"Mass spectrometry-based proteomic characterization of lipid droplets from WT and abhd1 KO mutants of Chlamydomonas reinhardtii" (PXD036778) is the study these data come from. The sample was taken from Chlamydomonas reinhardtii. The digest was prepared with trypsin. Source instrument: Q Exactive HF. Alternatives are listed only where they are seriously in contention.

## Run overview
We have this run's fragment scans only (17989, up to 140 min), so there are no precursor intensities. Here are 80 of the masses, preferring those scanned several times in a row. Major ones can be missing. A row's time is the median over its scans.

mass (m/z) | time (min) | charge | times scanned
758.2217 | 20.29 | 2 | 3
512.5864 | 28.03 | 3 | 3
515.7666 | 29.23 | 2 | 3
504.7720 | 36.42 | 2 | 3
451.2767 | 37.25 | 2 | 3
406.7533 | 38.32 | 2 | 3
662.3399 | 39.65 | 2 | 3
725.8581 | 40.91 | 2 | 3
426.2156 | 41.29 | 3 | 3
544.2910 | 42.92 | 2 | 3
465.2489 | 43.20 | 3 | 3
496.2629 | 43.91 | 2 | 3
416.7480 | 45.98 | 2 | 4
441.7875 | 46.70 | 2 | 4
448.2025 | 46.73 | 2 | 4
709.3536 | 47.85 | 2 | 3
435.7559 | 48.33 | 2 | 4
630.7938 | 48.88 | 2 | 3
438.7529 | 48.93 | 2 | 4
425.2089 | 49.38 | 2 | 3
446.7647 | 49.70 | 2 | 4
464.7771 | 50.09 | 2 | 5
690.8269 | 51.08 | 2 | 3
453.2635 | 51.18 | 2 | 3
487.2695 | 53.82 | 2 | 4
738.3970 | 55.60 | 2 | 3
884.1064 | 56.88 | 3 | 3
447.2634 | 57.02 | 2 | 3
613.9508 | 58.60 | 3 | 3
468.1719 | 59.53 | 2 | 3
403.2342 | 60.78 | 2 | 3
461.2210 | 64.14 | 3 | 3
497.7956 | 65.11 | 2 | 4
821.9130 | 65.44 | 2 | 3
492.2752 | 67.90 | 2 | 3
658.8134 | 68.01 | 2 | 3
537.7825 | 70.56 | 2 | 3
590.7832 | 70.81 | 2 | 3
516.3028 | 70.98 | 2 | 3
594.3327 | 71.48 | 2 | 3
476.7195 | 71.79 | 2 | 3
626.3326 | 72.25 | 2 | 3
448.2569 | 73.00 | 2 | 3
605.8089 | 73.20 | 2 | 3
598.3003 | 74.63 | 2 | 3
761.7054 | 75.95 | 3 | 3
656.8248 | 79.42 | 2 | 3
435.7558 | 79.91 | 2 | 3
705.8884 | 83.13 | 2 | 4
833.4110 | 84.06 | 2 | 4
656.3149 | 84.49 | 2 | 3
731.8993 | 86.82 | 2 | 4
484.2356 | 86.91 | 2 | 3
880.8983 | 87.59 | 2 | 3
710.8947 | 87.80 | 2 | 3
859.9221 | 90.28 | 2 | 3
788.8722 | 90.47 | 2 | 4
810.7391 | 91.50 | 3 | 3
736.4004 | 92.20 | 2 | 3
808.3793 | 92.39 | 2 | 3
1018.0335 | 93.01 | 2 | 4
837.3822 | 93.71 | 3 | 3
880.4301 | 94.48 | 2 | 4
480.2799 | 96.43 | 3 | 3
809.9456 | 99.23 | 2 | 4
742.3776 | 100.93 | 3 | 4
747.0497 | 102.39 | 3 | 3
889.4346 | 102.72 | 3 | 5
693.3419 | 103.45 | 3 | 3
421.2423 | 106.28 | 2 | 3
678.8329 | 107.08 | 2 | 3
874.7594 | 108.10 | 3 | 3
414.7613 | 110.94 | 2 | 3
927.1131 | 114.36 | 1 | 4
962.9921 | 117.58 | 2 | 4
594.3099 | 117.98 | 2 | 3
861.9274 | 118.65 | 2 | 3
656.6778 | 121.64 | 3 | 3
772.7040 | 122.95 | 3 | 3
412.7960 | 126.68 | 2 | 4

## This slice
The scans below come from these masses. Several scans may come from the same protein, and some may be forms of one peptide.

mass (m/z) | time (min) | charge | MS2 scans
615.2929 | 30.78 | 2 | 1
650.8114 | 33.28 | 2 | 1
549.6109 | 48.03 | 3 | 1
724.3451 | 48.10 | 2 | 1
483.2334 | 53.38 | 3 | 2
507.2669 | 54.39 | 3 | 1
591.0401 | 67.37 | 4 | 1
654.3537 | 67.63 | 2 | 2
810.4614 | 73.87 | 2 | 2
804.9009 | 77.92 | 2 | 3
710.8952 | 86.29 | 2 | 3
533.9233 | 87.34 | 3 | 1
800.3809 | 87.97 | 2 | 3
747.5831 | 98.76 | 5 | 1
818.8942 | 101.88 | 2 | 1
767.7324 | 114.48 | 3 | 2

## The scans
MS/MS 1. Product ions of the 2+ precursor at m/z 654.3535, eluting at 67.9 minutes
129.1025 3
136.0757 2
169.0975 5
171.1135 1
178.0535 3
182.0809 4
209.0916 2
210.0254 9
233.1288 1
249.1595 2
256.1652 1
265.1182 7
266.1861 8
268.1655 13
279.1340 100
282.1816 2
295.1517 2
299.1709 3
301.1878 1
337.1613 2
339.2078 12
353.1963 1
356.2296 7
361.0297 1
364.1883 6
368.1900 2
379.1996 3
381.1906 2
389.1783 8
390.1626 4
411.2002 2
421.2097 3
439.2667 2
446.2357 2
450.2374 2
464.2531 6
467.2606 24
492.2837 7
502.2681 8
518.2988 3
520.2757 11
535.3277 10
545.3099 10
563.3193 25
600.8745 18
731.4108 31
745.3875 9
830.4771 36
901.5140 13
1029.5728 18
Peak assignments: 182.0809 (y1+), 279.1340 (y2+), 745.3875 (y7+), 301.1878 (b3+), 464.2531 (b4+), 563.3193 (b5+), 731.4108 (b7+), 830.4771 (b8+), 901.5140 (b9+), 1029.5728 (b10+), 390.1626 (y3-NH3+), 446.2357 (b4-H2O+), 545.3099 (b5-H2O+), 535.3277 (a5+), 169.0975 (internal PA), 171.1135 (internal AV), 265.1182 (internal TY), 268.1655 (internal VPA), 299.1709 (internal VAQ), 364.1883 (internal TYV), 467.2606 (internal PAVAQ), 492.2837 (internal KTYV), 136.0757 (immonium Y)
Candidate peptides:
#1 AKTYVPAVAQPY [99%]

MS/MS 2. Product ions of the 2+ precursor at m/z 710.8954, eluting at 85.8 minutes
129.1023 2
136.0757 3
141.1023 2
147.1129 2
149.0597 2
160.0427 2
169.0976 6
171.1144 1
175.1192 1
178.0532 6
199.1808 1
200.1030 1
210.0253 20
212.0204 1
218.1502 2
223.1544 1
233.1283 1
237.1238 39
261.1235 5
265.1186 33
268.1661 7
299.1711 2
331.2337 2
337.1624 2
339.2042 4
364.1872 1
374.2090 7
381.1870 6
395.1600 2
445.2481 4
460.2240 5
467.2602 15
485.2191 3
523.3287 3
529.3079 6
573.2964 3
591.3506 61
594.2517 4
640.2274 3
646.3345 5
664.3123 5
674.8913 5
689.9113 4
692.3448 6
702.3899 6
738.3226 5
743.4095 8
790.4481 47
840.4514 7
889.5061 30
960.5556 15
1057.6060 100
Peak assignments: 147.1129 (y1+), 218.1502 (y2+), 331.2337 (y3+), 591.3506 (y5+), 790.4481 (y7+), 960.5556 (y9+), 1057.6060 (y10+), 529.3079 (y10++), 265.1186 (b2+), 364.1872 (b3+), 702.3899 (b7+), 129.1023 (y1-H2O+), 237.1238 (a2+), 141.1023 (internal PA-CO), 169.0976 (internal PA), 171.1144 (internal AV), 200.1030 (internal AQ), 233.1283 (internal PY-CO), 261.1235 (internal PY), 268.1661 (internal VPA), 299.1711 (internal VAQ), 339.2042 (internal PAVA), 374.2090 (internal PYI), 445.2481 (internal PYIA), 467.2602 (internal PAVAQ), 136.0757 (immonium Y)
Candidate peptides:
#1 TYVPAVAQPYIAK [99%]

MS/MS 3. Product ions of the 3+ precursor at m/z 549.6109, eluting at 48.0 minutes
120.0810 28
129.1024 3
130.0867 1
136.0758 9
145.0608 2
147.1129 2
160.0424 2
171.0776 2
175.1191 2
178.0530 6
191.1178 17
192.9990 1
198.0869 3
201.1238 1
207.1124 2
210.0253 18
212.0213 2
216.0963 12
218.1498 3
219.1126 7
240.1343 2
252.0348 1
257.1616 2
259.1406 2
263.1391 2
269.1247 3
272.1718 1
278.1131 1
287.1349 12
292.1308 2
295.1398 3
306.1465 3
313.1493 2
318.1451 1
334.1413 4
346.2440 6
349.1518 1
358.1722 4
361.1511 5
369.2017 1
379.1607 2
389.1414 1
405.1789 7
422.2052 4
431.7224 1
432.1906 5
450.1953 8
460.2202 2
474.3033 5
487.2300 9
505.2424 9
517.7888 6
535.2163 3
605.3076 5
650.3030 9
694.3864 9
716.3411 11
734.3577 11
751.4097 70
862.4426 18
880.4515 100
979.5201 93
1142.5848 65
Peak assignments: 147.1129 (y1+), 218.1498 (y2+), 346.2440 (y3+), 474.3033 (y4+), 694.3864 (y6+), 751.4097 (y7+), 880.4515 (y8+), 979.5201 (y9+), 1142.5848 (y10+), 219.1126 (b2+), 306.1465 (b3+), 505.2424 (b6+), 129.1024 (y1-H2O+), 130.0867 (y1-NH3+), 201.1238 (y2-NH3+), 862.4426 (y8-H2O+), 431.7224 (y8-H2O++), 487.2300 (b6-H2O+), 191.1178 (a2+), 145.0608 (internal SG), 198.0869 (internal ASG-H2O), 216.0963 (internal ASG), 257.1616 (internal QK), 263.1391 (internal YV), 278.1131 (internal GGY), 287.1349 (internal ASGA), 292.1308 (internal YQ), 349.1518 (internal GYQ), 120.0810 (immonium F), 136.0758 (immonium Y)
Candidate peptides:
#1 FASGAAYVEGGYQKAK [99%]

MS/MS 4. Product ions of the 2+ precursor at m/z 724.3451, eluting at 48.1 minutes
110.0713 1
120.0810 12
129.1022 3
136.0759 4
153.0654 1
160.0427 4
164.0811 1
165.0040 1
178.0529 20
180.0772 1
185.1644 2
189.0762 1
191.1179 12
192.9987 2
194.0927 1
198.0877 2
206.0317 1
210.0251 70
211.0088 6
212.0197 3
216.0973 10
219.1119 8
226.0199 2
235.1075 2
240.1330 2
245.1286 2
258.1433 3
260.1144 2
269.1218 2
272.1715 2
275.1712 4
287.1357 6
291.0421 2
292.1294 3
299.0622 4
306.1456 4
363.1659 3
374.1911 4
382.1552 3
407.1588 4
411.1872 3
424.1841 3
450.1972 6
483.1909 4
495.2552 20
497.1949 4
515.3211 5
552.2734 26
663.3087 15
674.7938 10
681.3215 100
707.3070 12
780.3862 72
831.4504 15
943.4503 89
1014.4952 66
Compared with scan 3, this peptide measures about 199.14 Da lighter. The peaks in common include scan 3's b2+ and b3+. Moved by the same mass: that scan's y4+ to 275.1712 (y2+ here), y6+ to 495.2552 (y4+ here), y7+ to 552.2734 (y5+ here), y8+ to 681.3215 (y6+ here), y9+ to 780.3862 (y7+ here).
Peak assignments: 275.1712 (y2+), 495.2552 (y4+), 552.2734 (y5+), 681.3215 (y6+), 780.3862 (y7+), 943.4503 (y8+), 1014.4952 (y9+), 219.1119 (b2+), 306.1456 (b3+), 363.1659 (b4+), 129.1022 (y1-H2O+), 258.1433 (y2-NH3+), 663.3087 (y6-H2O+), 191.1179 (a2+), 198.0877 (internal ASG-H2O), 216.0973 (internal ASG), 235.1075 (internal AY), 287.1357 (internal ASGA), 292.1294 (internal YQ), 407.1588 (internal EGGY), 120.0810 (immonium F), 136.0759 (immonium Y)
Candidate peptides:
#1 FASGAAYVEGGYQK [99%]

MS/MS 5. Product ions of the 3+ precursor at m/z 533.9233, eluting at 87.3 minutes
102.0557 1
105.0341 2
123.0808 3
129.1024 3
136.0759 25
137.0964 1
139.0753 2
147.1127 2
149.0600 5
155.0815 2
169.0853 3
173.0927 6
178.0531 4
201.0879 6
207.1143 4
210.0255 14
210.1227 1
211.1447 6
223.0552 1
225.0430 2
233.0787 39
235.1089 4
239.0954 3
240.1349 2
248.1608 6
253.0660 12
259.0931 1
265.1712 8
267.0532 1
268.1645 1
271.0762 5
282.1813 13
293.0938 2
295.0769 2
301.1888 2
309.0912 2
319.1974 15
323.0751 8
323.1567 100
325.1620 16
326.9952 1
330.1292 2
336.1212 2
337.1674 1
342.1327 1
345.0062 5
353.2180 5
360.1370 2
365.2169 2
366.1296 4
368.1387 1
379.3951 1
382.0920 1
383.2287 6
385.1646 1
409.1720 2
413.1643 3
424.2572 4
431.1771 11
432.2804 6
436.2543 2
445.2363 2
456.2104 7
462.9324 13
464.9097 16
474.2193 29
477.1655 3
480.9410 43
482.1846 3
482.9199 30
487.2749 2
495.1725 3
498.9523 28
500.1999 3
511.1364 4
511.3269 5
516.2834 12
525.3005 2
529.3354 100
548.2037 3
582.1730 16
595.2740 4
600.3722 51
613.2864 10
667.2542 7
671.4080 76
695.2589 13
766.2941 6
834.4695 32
Peak assignments: 147.1127 (y1+), 248.1608 (y2+), 319.1974 (y3+), 432.2804 (y4+), 529.3354 (y5+), 265.1712 (y5++), 600.3722 (y6+), 671.4080 (y7+), 834.4695 (y8+), 201.0879 (b2+), 330.1292 (b3+), 431.1771 (b4+), 582.1730 (b5+), 695.2589 (b6+), 766.2941 (b7+), 129.1024 (y1-H2O+), 301.1888 (y3-H2O+), 511.3269 (y5-H2O+), 413.1643 (b4-H2O+), 173.0927 (a2+), 207.1143 (internal AY-CO), 211.1447 (internal PL), 235.1089 (internal AY), 240.1349 (internal AAP), 259.0931 (internal EE), 282.1813 (internal APL), 336.1212 (internal C(+47.98)LA), 353.2180 (internal AAPL), 382.0920 (internal ETC(+47.98)), 383.2287 (internal PLAT), 495.1725 (internal ETC(+47.98)L), 511.1364 (internal EETC(+47.98)), 102.0557 (immonium E), 136.0759 (immonium Y)
Candidate peptides:
#1 AEETC(+47.98)LAYAAPLATK [90%]

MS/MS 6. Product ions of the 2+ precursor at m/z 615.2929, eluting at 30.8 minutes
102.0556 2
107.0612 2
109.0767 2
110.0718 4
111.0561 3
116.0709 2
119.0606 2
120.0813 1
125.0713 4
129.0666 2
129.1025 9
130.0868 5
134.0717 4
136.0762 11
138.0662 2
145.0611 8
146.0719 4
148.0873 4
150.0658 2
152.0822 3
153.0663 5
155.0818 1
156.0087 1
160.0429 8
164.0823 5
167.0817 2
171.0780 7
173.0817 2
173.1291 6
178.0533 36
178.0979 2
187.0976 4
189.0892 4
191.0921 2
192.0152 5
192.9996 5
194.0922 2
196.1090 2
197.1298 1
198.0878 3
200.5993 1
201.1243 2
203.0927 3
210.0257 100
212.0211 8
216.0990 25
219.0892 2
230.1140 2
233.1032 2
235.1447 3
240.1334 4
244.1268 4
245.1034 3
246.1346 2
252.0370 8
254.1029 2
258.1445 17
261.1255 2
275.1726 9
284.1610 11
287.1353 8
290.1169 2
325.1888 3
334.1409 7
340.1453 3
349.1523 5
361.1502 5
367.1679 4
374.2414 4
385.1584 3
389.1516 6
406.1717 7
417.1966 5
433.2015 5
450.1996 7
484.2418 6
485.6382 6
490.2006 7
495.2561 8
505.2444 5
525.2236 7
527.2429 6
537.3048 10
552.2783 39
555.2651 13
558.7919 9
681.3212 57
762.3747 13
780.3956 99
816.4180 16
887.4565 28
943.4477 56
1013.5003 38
Against scan 4, the neutral mass is about 218.10 Da lighter. Recurring here: scan 4's y2+, y4+, y5+, y6+, y7+ and y8+. Moved by the same mass: scan 4's b4+ to 145.0611 (b2+ here).
Peak assignments: 275.1726 (y2+), 495.2561 (y4+), 552.2783 (y5+), 681.3212 (y6+), 780.3956 (y7+), 943.4477 (y8+), 145.0611 (b2+), 216.0990 (b3+), 287.1353 (b4+), 450.1996 (b5+), 129.1025 (y1-H2O+), 130.0868 (y1-NH3+), 258.1445 (y2-NH3+), 762.3747 (y7-H2O+), 198.0878 (b3-H2O+), 129.0666 (internal GA), 349.1523 (internal GYQ), 406.1717 (internal GGYQ), 102.0556 (immonium E), 136.0762 (immonium Y)
Candidate peptides:
#1 SGAAYVEGGYQK [99%]

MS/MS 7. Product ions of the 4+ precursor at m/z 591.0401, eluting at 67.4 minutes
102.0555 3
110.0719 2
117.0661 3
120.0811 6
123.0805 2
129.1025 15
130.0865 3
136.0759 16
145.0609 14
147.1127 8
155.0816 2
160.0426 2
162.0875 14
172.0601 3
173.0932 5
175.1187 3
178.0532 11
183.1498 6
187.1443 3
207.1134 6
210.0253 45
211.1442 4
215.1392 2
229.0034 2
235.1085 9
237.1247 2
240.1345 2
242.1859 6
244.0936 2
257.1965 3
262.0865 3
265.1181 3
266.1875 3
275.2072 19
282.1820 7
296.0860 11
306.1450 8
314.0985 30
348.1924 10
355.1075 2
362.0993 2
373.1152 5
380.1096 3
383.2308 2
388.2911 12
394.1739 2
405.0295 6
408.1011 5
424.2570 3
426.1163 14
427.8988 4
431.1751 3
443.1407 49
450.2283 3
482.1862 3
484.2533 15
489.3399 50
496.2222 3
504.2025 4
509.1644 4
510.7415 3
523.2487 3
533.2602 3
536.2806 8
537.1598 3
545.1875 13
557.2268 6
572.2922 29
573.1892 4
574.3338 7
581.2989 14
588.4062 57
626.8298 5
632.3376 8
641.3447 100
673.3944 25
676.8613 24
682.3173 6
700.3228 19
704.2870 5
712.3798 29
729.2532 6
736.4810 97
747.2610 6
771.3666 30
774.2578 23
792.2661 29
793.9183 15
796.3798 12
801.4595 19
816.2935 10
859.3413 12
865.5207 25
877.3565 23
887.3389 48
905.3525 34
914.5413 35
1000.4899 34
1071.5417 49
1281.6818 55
Peak assignments: 147.1127 (y1+), 484.2533 (y4+), 162.0875 (y4+++), 700.3228 (y6+), 771.3666 (y7+), 450.2283 (y8++), 1000.4899 (y9+), 1071.5417 (y10+), 536.2806 (y10++), 1281.6818 (y12+), 641.3447 (y12++), 427.8988 (y12+++), 676.8613 (y13++), 712.3798 (y14++), 793.9183 (y15++), 431.1751 (b4+), 704.2870 (b6+), 129.1025 (y1-H2O+), 130.0865 (y1-NH3+), 682.3173 (y6-H2O+), 632.3376 (y12-H2O++), 573.1892 (b5-H2O+), 173.0932 (a2+), 240.1345 (internal AAP), 282.1820 (internal APL), 306.1450 (internal AYA), 348.1924 (internal LAY), 383.2308 (internal PLAT), 102.0555 (immonium E), 110.0719 (immonium H), 136.0759 (immonium Y)
Candidate peptides:
#1 AEETC(+57.02)LAYAAPLATKATDHAEK [99%]

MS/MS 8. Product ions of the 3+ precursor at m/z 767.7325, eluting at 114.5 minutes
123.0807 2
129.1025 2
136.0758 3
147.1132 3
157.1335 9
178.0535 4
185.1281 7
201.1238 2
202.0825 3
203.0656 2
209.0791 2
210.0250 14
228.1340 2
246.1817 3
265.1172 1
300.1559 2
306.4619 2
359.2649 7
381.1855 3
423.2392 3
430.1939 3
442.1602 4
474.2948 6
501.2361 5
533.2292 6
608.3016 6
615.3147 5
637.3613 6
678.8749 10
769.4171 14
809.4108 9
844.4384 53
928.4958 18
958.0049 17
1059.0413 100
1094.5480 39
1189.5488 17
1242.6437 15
Peak assignments: 147.1132 (y1+), 246.1817 (y2+), 359.2649 (y3+), 474.2948 (y4+), 637.3613 (y5+), 928.4958 (y7+), 1242.6437 (y11+), 844.4384 (y15++), 958.0049 (y17++), 1059.0413 (y19++), 1094.5480 (y20++), 185.1281 (b2+), 300.1559 (b3+), 501.2361 (b5+), 129.1025 (y1-H2O+), 157.1335 (a2+), 202.0825 (internal SN), 203.0656 (internal DS), 228.1340 (internal NI), 430.1939 (internal DSNI), 442.1602 (internal YYD), 136.0758 (immonium Y)
Candidate peptides:
#1 LADSNIAAFRGAADKYYDLVK [99%]

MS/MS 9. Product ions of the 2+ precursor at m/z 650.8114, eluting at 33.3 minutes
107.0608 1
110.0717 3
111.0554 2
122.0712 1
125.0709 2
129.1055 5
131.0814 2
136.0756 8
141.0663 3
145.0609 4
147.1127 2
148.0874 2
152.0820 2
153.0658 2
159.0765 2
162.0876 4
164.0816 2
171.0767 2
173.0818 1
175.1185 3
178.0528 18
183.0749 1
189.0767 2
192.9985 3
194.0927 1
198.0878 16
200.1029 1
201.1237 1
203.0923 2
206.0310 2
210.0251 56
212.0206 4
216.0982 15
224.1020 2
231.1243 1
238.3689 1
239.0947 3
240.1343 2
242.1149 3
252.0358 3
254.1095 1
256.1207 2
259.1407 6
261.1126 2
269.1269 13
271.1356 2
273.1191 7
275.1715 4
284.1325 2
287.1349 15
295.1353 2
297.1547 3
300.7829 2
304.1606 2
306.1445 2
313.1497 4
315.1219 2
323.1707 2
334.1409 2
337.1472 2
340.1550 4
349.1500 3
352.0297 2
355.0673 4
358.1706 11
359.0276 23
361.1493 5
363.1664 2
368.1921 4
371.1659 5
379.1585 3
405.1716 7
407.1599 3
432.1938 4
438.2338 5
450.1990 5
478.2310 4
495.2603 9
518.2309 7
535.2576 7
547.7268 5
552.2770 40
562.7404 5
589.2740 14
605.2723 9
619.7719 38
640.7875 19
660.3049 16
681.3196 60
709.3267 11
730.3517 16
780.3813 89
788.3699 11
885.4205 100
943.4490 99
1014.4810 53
Against scan 6, the neutral mass is about 71.04 Da heavier. Shared peaks include scan 6's y2+, y4+, y5+, y6+, y7+ and y8+. Moved by the same mass: scan 6's b2+ to 216.0982 (b3+ here), b3+ to 287.1349 (b4+ here), b4+ to 358.1706 (b5+ here).
Peak assignments: 147.1127 (y1+), 275.1715 (y2+), 438.2338 (y3+), 495.2603 (y4+), 552.2770 (y5+), 681.3196 (y6+), 780.3813 (y7+), 943.4490 (y8+), 1014.4810 (y9+), 159.0765 (b2+), 216.0982 (b3+), 287.1349 (b4+), 358.1706 (b5+), 478.2310 (y4-NH3+), 141.0663 (b2-H2O+), 198.0878 (b3-H2O+), 269.1269 (b4-H2O+), 131.0814 (a2+), 259.1407 (a4+), 145.0609 (internal SG), 200.1029 (internal GAA), 306.1445 (internal AAY), 349.1500 (internal GYQ), 363.1664 (internal GAAY), 136.0756 (immonium Y)
Candidate peptides:
#1 ASGAAYVEGGYQK [99%]

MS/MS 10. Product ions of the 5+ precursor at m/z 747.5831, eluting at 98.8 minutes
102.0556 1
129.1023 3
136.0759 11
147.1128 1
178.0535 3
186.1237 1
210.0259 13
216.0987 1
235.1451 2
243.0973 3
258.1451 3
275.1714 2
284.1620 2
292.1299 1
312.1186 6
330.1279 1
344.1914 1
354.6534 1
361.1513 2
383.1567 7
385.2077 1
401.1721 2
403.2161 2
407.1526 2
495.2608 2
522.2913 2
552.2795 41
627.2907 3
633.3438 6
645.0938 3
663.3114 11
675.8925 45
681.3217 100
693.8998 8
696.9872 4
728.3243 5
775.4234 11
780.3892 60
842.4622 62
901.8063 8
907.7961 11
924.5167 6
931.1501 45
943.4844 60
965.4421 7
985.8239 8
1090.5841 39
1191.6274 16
Relative to scan 4, the neutral mass is about 2286.20 Da heavier. Recurring here: that scan's y2+, y4+, y5+, y6+ and y7+.
Peak assignments: 147.1128 (y1+), 275.1714 (y2+), 495.2608 (y4+), 552.2795 (y5+), 681.3217 (y6+), 780.3892 (y7+), 243.0973 (b2+), 330.1279 (b3+), 924.5167 (b9+), 775.4234 (b14++), 931.1501 (b26+++), 129.1023 (y1-H2O+), 258.1451 (y2-NH3+), 663.3114 (y6-H2O+), 312.1186 (b3-H2O+), 383.1567 (b4-H2O+), 522.2913 (b10-H2O++), 186.1237 (internal GK), 216.0987 (internal SAG), 292.1299 (internal YQ), 344.1914 (internal SAGK), 102.0556 (immonium E), 136.0759 (immonium Y)
Candidate peptides:
#1 (+42.01)-AESAGKPLKHLEFVHTYAHKFASGAAYVEGGYQK [90%]
Probably co-isolated: STLTFTPEAEGLVK [z=2] - 403.2161 (b4+), 842.4622 (y8+), 1090.5841 (y10+), 1191.6274 (y11+)

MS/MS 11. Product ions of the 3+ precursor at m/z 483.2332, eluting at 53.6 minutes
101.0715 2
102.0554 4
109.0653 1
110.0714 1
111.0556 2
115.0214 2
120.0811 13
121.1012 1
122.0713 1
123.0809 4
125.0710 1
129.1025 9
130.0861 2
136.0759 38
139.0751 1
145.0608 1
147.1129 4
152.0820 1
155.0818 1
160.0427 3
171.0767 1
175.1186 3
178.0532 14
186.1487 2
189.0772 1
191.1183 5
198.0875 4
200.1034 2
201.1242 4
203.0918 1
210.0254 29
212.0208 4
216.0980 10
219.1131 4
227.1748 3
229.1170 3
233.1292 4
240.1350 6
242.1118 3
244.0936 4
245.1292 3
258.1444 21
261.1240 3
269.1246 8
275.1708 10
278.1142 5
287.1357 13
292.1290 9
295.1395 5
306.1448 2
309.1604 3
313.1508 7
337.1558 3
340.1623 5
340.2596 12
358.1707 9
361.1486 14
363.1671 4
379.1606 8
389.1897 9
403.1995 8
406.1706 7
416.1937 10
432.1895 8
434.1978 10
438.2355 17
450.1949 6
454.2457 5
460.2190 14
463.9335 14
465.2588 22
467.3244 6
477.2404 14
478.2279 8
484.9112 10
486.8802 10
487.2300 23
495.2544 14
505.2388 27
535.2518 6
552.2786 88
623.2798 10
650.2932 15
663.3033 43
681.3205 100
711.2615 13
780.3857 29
The same neutral mass as scan 4, at another charge, but 6 min later. The peaks in common include that scan's b2+, b3+, b4+, y2+, y4+, y5+, y6+ and y7+.
Peak assignments: 147.1129 (y1+), 275.1708 (y2+), 438.2355 (y3+), 495.2544 (y4+), 552.2786 (y5+), 681.3205 (y6+), 780.3857 (y7+), 219.1131 (b2+), 306.1448 (b3+), 363.1671 (b4+), 434.1978 (b5+), 505.2388 (b6+), 129.1025 (y1-H2O+), 130.0861 (y1-NH3+), 258.1444 (y2-NH3+), 478.2279 (y4-NH3+), 535.2518 (y5-NH3+), 663.3033 (y6-H2O+), 416.1937 (b5-H2O+), 487.2300 (b6-H2O+), 650.2932 (b7-H2O+), 191.1183 (a2+), 145.0608 (internal SG), 198.0875 (internal ASG-H2O), 200.1034 (internal GAA), 201.1242 (internal VE-CO), 216.0980 (internal ASG), 229.1170 (internal VE), 244.0936 (internal EGG), 278.1142 (internal GGY), 287.1357 (internal ASGA), 292.1290 (internal YQ), 406.1706 (internal GGYQ), 101.0715 (immonium Q), 102.0554 (immonium E), 120.0811 (immonium F), 136.0759 (immonium Y)
Candidate peptides:
#1 FASGAAYVEGGYQK [99%]

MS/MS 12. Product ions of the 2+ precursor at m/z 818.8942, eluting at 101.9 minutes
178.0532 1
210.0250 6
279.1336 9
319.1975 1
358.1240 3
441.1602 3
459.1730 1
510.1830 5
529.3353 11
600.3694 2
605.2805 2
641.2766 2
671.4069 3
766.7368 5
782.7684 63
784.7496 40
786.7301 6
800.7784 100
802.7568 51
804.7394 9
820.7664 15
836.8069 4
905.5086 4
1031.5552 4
Peak assignments: 319.1975 (y3+), 529.3353 (y5+), 600.3694 (y6+), 671.4069 (y7+), 905.5086 (y9+), 358.1240 (b3+), 459.1730 (b4+), 441.1602 (b4-H2O+)
Candidate peptides:
#1 (+27.99)-AEETC(+57.02)LAYAAPLATK [40%]

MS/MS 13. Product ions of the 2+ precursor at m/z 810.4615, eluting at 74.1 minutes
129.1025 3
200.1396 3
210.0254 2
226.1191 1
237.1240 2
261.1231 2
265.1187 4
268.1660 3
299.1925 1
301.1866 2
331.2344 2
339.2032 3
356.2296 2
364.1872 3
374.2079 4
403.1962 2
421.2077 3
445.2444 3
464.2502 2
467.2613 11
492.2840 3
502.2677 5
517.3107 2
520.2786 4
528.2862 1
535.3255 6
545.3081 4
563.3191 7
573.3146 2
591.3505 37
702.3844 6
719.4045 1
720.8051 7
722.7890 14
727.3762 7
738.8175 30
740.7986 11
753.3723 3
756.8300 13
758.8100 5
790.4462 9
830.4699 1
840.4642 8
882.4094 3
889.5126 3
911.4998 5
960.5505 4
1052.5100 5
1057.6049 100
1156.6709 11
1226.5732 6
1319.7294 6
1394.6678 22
Relative to scan 2, this peptide measures about 199.13 Da heavier. Shared peaks include that scan's y3+, y5+, y7+, y9+ and y10+. Moved by the same mass: that scan's b2+ to 464.2502 (b4+ here), b3+ to 563.3191 (b5+ here).
Peak assignments: 331.2344 (y3+), 591.3505 (y5+), 719.4045 (y6+), 790.4462 (y7+), 889.5126 (y8+), 960.5505 (y9+), 1057.6049 (y10+), 1156.6709 (y11+), 1319.7294 (y12+), 200.1396 (b2+), 301.1866 (b3+), 464.2502 (b4+), 563.3191 (b5+), 830.4699 (b8+), 129.1025 (y1-H2O+), 702.3844 (y6-NH3+), 545.3081 (b5-H2O+), 535.3255 (a5+), 226.1191 (internal QP), 237.1240 (internal TY-CO), 261.1231 (internal PY), 265.1187 (internal TY), 268.1660 (internal VPA), 339.2032 (internal PAVA), 364.1872 (internal TYV), 374.2079 (internal PYI), 445.2444 (internal PYIA), 467.2613 (internal PAVAQ), 492.2840 (internal KTYV), 502.2677 (internal QPYI)
Candidate peptides:
#1 AKTYVPAVAQPYIAK [99%]

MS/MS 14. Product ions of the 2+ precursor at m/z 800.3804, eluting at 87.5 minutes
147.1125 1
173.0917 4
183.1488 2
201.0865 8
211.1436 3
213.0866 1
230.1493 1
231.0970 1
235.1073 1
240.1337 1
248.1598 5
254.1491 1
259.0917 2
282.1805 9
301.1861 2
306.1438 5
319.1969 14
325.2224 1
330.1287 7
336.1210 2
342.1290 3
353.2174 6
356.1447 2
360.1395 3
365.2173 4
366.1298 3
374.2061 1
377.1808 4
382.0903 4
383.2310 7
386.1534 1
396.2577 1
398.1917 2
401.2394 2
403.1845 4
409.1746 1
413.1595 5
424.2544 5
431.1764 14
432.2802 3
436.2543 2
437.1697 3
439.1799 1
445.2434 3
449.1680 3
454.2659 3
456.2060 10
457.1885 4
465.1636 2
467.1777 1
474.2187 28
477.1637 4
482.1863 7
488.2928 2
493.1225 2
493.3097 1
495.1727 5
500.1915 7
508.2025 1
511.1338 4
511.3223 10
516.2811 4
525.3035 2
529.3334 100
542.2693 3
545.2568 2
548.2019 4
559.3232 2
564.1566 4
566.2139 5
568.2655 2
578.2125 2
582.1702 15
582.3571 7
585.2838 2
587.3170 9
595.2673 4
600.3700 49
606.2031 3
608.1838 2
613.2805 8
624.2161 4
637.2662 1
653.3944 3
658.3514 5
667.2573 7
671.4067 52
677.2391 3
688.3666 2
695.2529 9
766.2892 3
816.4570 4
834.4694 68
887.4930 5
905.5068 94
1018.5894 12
The same neutral mass as scan 5, in a different charge state and at about the same time. Recurring here: scan 5's y1+, y2+, y3+, y4+, y5+, y6+, y7+ and y8+.
Peak assignments: 147.1125 (y1+), 248.1598 (y2+), 319.1969 (y3+), 432.2802 (y4+), 529.3334 (y5+), 600.3700 (y6+), 671.4067 (y7+), 834.4694 (y8+), 905.5068 (y9+), 1018.5894 (y10+), 201.0865 (b2+), 330.1287 (b3+), 431.1764 (b4+), 582.1702 (b5+), 695.2529 (b6+), 766.2892 (b7+), 230.1493 (y2-H2O+), 301.1861 (y3-H2O+), 511.3223 (y5-H2O+), 582.3571 (y6-H2O+), 653.3944 (y7-H2O+), 816.4570 (y8-H2O+), 887.4930 (y9-H2O+), 564.1566 (b5-H2O+), 677.2391 (b6-H2O+), 173.0917 (a2+), 403.1845 (a4+), 667.2573 (a6+), 183.1488 (internal PL-CO), 211.1436 (internal PL), 213.0866 (internal ET-H2O), 231.0970 (internal ET), 235.1073 (internal AY), 240.1337 (internal AAP), 259.0917 (internal EE), 282.1805 (internal APL), 306.1438 (internal AYA), 336.1210 (internal C(+47.98)LA), 342.1290 (internal EET-H2O), 353.2174 (internal AAPL), 360.1395 (internal EET), 366.1298 (internal TC(+47.98)L), 377.1808 (internal AYAA), 382.0903 (internal ETC(+47.98)), 383.2310 (internal PLAT), 437.1697 (internal TC(+47.98)LA), 495.1727 (internal ETC(+47.98)L), 511.1338 (internal EETC(+47.98))
Candidate peptides:
#1 AEETC(+47.98)LAYAAPLATK [90%]

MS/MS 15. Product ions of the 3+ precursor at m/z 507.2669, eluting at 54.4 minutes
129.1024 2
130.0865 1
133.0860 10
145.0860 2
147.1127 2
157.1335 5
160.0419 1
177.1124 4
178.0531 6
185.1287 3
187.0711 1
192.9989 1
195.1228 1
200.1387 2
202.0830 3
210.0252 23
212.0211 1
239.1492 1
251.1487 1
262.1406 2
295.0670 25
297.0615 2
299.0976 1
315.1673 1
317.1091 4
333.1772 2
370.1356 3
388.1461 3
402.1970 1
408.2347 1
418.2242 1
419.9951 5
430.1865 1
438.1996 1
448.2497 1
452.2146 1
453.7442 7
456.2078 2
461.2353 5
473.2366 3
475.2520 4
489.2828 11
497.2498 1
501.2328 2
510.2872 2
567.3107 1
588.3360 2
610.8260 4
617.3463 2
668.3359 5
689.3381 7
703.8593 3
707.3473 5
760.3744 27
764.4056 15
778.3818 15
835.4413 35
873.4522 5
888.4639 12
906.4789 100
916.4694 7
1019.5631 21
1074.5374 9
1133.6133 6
Compared with scan 8, the neutral mass is about 781.40 Da lighter. The peaks in common include scan 8's b2+, b5+ and y1+. Shifted by that mass, divided by the ion's charge: that scan's y11+ to 461.2353 (y5+ here), y15++ to 453.7442 (y9++ here), y17++ to 567.3107 (y11++ here), y19++ to 668.3359 (y13++ here), y20++ to 703.8593 (y14++ here).
Peak assignments: 147.1127 (y1+), 262.1406 (y2+), 333.1772 (y3+), 461.2353 (y5+), 617.3463 (y6+), 764.4056 (y7+), 835.4413 (y8+), 418.2242 (y8++), 906.4789 (y9+), 453.7442 (y9++), 1019.5631 (y10+), 510.2872 (y10++), 1133.6133 (y11+), 567.3107 (y11++), 610.8260 (y12++), 668.3359 (y13++), 703.8593 (y14++), 185.1287 (b2+), 501.2328 (b5+), 129.1024 (y1-H2O+), 130.0865 (y1-NH3+), 315.1673 (y3-H2O+), 888.4639 (y9-H2O+), 157.1335 (a2+), 473.2366 (a5+), 187.0711 (internal AD), 202.0830 (internal SN), 299.0976 (internal DSN-H2O), 317.1091 (internal DSN), 388.1461 (internal ADSN)
Candidate peptides:
#1 LADSNIAAFRGAADK [99%]

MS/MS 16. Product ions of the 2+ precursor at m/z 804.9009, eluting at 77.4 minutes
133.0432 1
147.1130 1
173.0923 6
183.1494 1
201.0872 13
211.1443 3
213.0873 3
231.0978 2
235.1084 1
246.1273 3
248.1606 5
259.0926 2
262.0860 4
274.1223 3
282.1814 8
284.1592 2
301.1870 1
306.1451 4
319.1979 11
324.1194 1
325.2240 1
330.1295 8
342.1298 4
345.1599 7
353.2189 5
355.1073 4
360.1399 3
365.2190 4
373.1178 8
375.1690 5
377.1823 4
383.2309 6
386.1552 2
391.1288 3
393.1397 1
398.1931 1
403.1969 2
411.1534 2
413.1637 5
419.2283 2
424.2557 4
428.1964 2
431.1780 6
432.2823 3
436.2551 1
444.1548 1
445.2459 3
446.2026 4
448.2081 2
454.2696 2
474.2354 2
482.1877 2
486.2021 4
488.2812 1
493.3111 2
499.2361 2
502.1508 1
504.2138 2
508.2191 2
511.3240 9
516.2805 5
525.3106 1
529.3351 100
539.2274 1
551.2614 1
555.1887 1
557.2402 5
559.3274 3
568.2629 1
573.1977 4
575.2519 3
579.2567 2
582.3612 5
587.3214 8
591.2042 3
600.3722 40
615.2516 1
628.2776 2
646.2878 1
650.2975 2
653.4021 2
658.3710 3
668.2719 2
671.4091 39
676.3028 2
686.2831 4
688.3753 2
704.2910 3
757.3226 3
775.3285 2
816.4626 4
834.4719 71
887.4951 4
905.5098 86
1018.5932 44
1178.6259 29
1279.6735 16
Relative to scan 5, this peptide measures about 9.04 Da heavier. Recurring here: that scan's y1+, y2+, y3+, y4+, y5+, y6+, y7+ and y8+. Moved by the same mass: that scan's b5+ to 591.2042, b6+ to 704.2910, b7+ to 775.3285.
Peak assignments: 147.1130 (y1+), 248.1606 (y2+), 319.1979 (y3+), 432.2823 (y4+), 529.3351 (y5+), 600.3722 (y6+), 671.4091 (y7+), 834.4719 (y8+), 905.5098 (y9+), 1018.5932 (y10+), 1178.6259 (y11+), 1279.6735 (y12+), 201.0872 (b2+), 330.1295 (b3+), 431.1780 (b4+), 591.2042 (b5+), 704.2910 (b6+), 775.3285 (b7+), 301.1870 (y3-H2O+), 511.3240 (y5-H2O+), 582.3612 (y6-H2O+), 653.4021 (y7-H2O+), 816.4626 (y8-H2O+), 887.4951 (y9-H2O+), 413.1637 (b4-H2O+), 573.1977 (b5-H2O+), 686.2831 (b6-H2O+), 757.3226 (b7-H2O+), 173.0923 (a2+), 183.1494 (internal PL-CO), 211.1443 (internal PL), 213.0873 (internal ET-H2O), 231.0978 (internal ET), 235.1084 (internal AY), 246.1273 (internal C(+57.02)L-CO), 259.0926 (internal EE), 262.0860 (internal TC(+57.02)), 274.1223 (internal C(+57.02)L), 282.1814 (internal APL), 306.1451 (internal AYA), 342.1298 (internal EET-H2O), 345.1599 (internal C(+57.02)LA), 353.2189 (internal AAPL), 360.1399 (internal EET), 373.1178 (internal ETC(+57.02)-H2O), 375.1690 (internal TC(+57.02)L), 377.1823 (internal AYAA), 383.2309 (internal PLAT), 391.1288 (internal ETC(+57.02)), 403.1969 (internal YAAP), 419.2283 (internal LAYA), 504.2138 (internal ETC(+57.02)L), 508.2191 (internal C(+57.02)LAY), 133.0432 (immonium C(cam))
Candidate peptides:
#1 AEETC(+57.02)LAYAAPLATK [99%]

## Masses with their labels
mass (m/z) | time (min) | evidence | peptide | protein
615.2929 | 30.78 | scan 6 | SGAAYVEGGYQK | Uncharacterized protein (A0A2K3DF70)
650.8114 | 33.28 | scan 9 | ASGAAYVEGGYQK | Uncharacterized protein (A0A2K3DF70)
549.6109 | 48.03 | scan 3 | FASGAAYVEGGYQKAK | Uncharacterized protein (A0A2K3DF70)
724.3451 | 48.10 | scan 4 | FASGAAYVEGGYQK | Uncharacterized protein (A0A2K3DF70)
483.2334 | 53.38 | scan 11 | FASGAAYVEGGYQK | Uncharacterized protein (A0A2K3DF70)
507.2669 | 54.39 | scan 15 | LADSNIAAFRGAADK | Uncharacterized protein (A0A2K3DF70)
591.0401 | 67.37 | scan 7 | AEETC(+57.02)LAYAAPLATKATDHAEK | Uncharacterized protein (A0A2K3DF70)
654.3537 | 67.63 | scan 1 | AKTYVPAVAQPY | Uncharacterized protein (A0A2K3DF70)
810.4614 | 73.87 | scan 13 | AKTYVPAVAQPYIAK | Uncharacterized protein (A0A2K3DF70)
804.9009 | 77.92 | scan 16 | AEETC(+57.02)LAYAAPLATK | Uncharacterized protein (A0A2K3DF70)
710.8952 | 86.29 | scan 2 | TYVPAVAQPYIAK | Uncharacterized protein (A0A2K3DF70)
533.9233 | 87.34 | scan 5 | AEETC(+47.98)LAYAAPLATK | Uncharacterized protein (A0A2K3DF70)
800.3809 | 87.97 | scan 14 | AEETC(+47.98)LAYAAPLATK | Uncharacterized protein (A0A2K3DF70)
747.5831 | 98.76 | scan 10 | (+42.01)-AESAGKPLKHLEFVHTYAHKFASGAAYVEGGYQK | Uncharacterized protein (A0A2K3DF70)
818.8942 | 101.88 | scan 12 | (+27.99)-AEETC(+57.02)LAYAAPLATK (only a guess) | Uncharacterized protein (A0A2K3DF70), if the peptide is right
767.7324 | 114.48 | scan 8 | LADSNIAAFRGAADKYYDLVK | Uncharacterized protein (A0A2K3DF70)

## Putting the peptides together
- Scans 1, 2, 3, 4, 5, 6, 7, 8, 9, 10, 11, 13, 14, 15 and 16: 12 peptides of Uncharacterized protein (CHLRE_09g405500v5, A0A2K3DF70). These scans cover residues 2-72 and 98-118 of its 255 residues. Scan 12 may belong here too.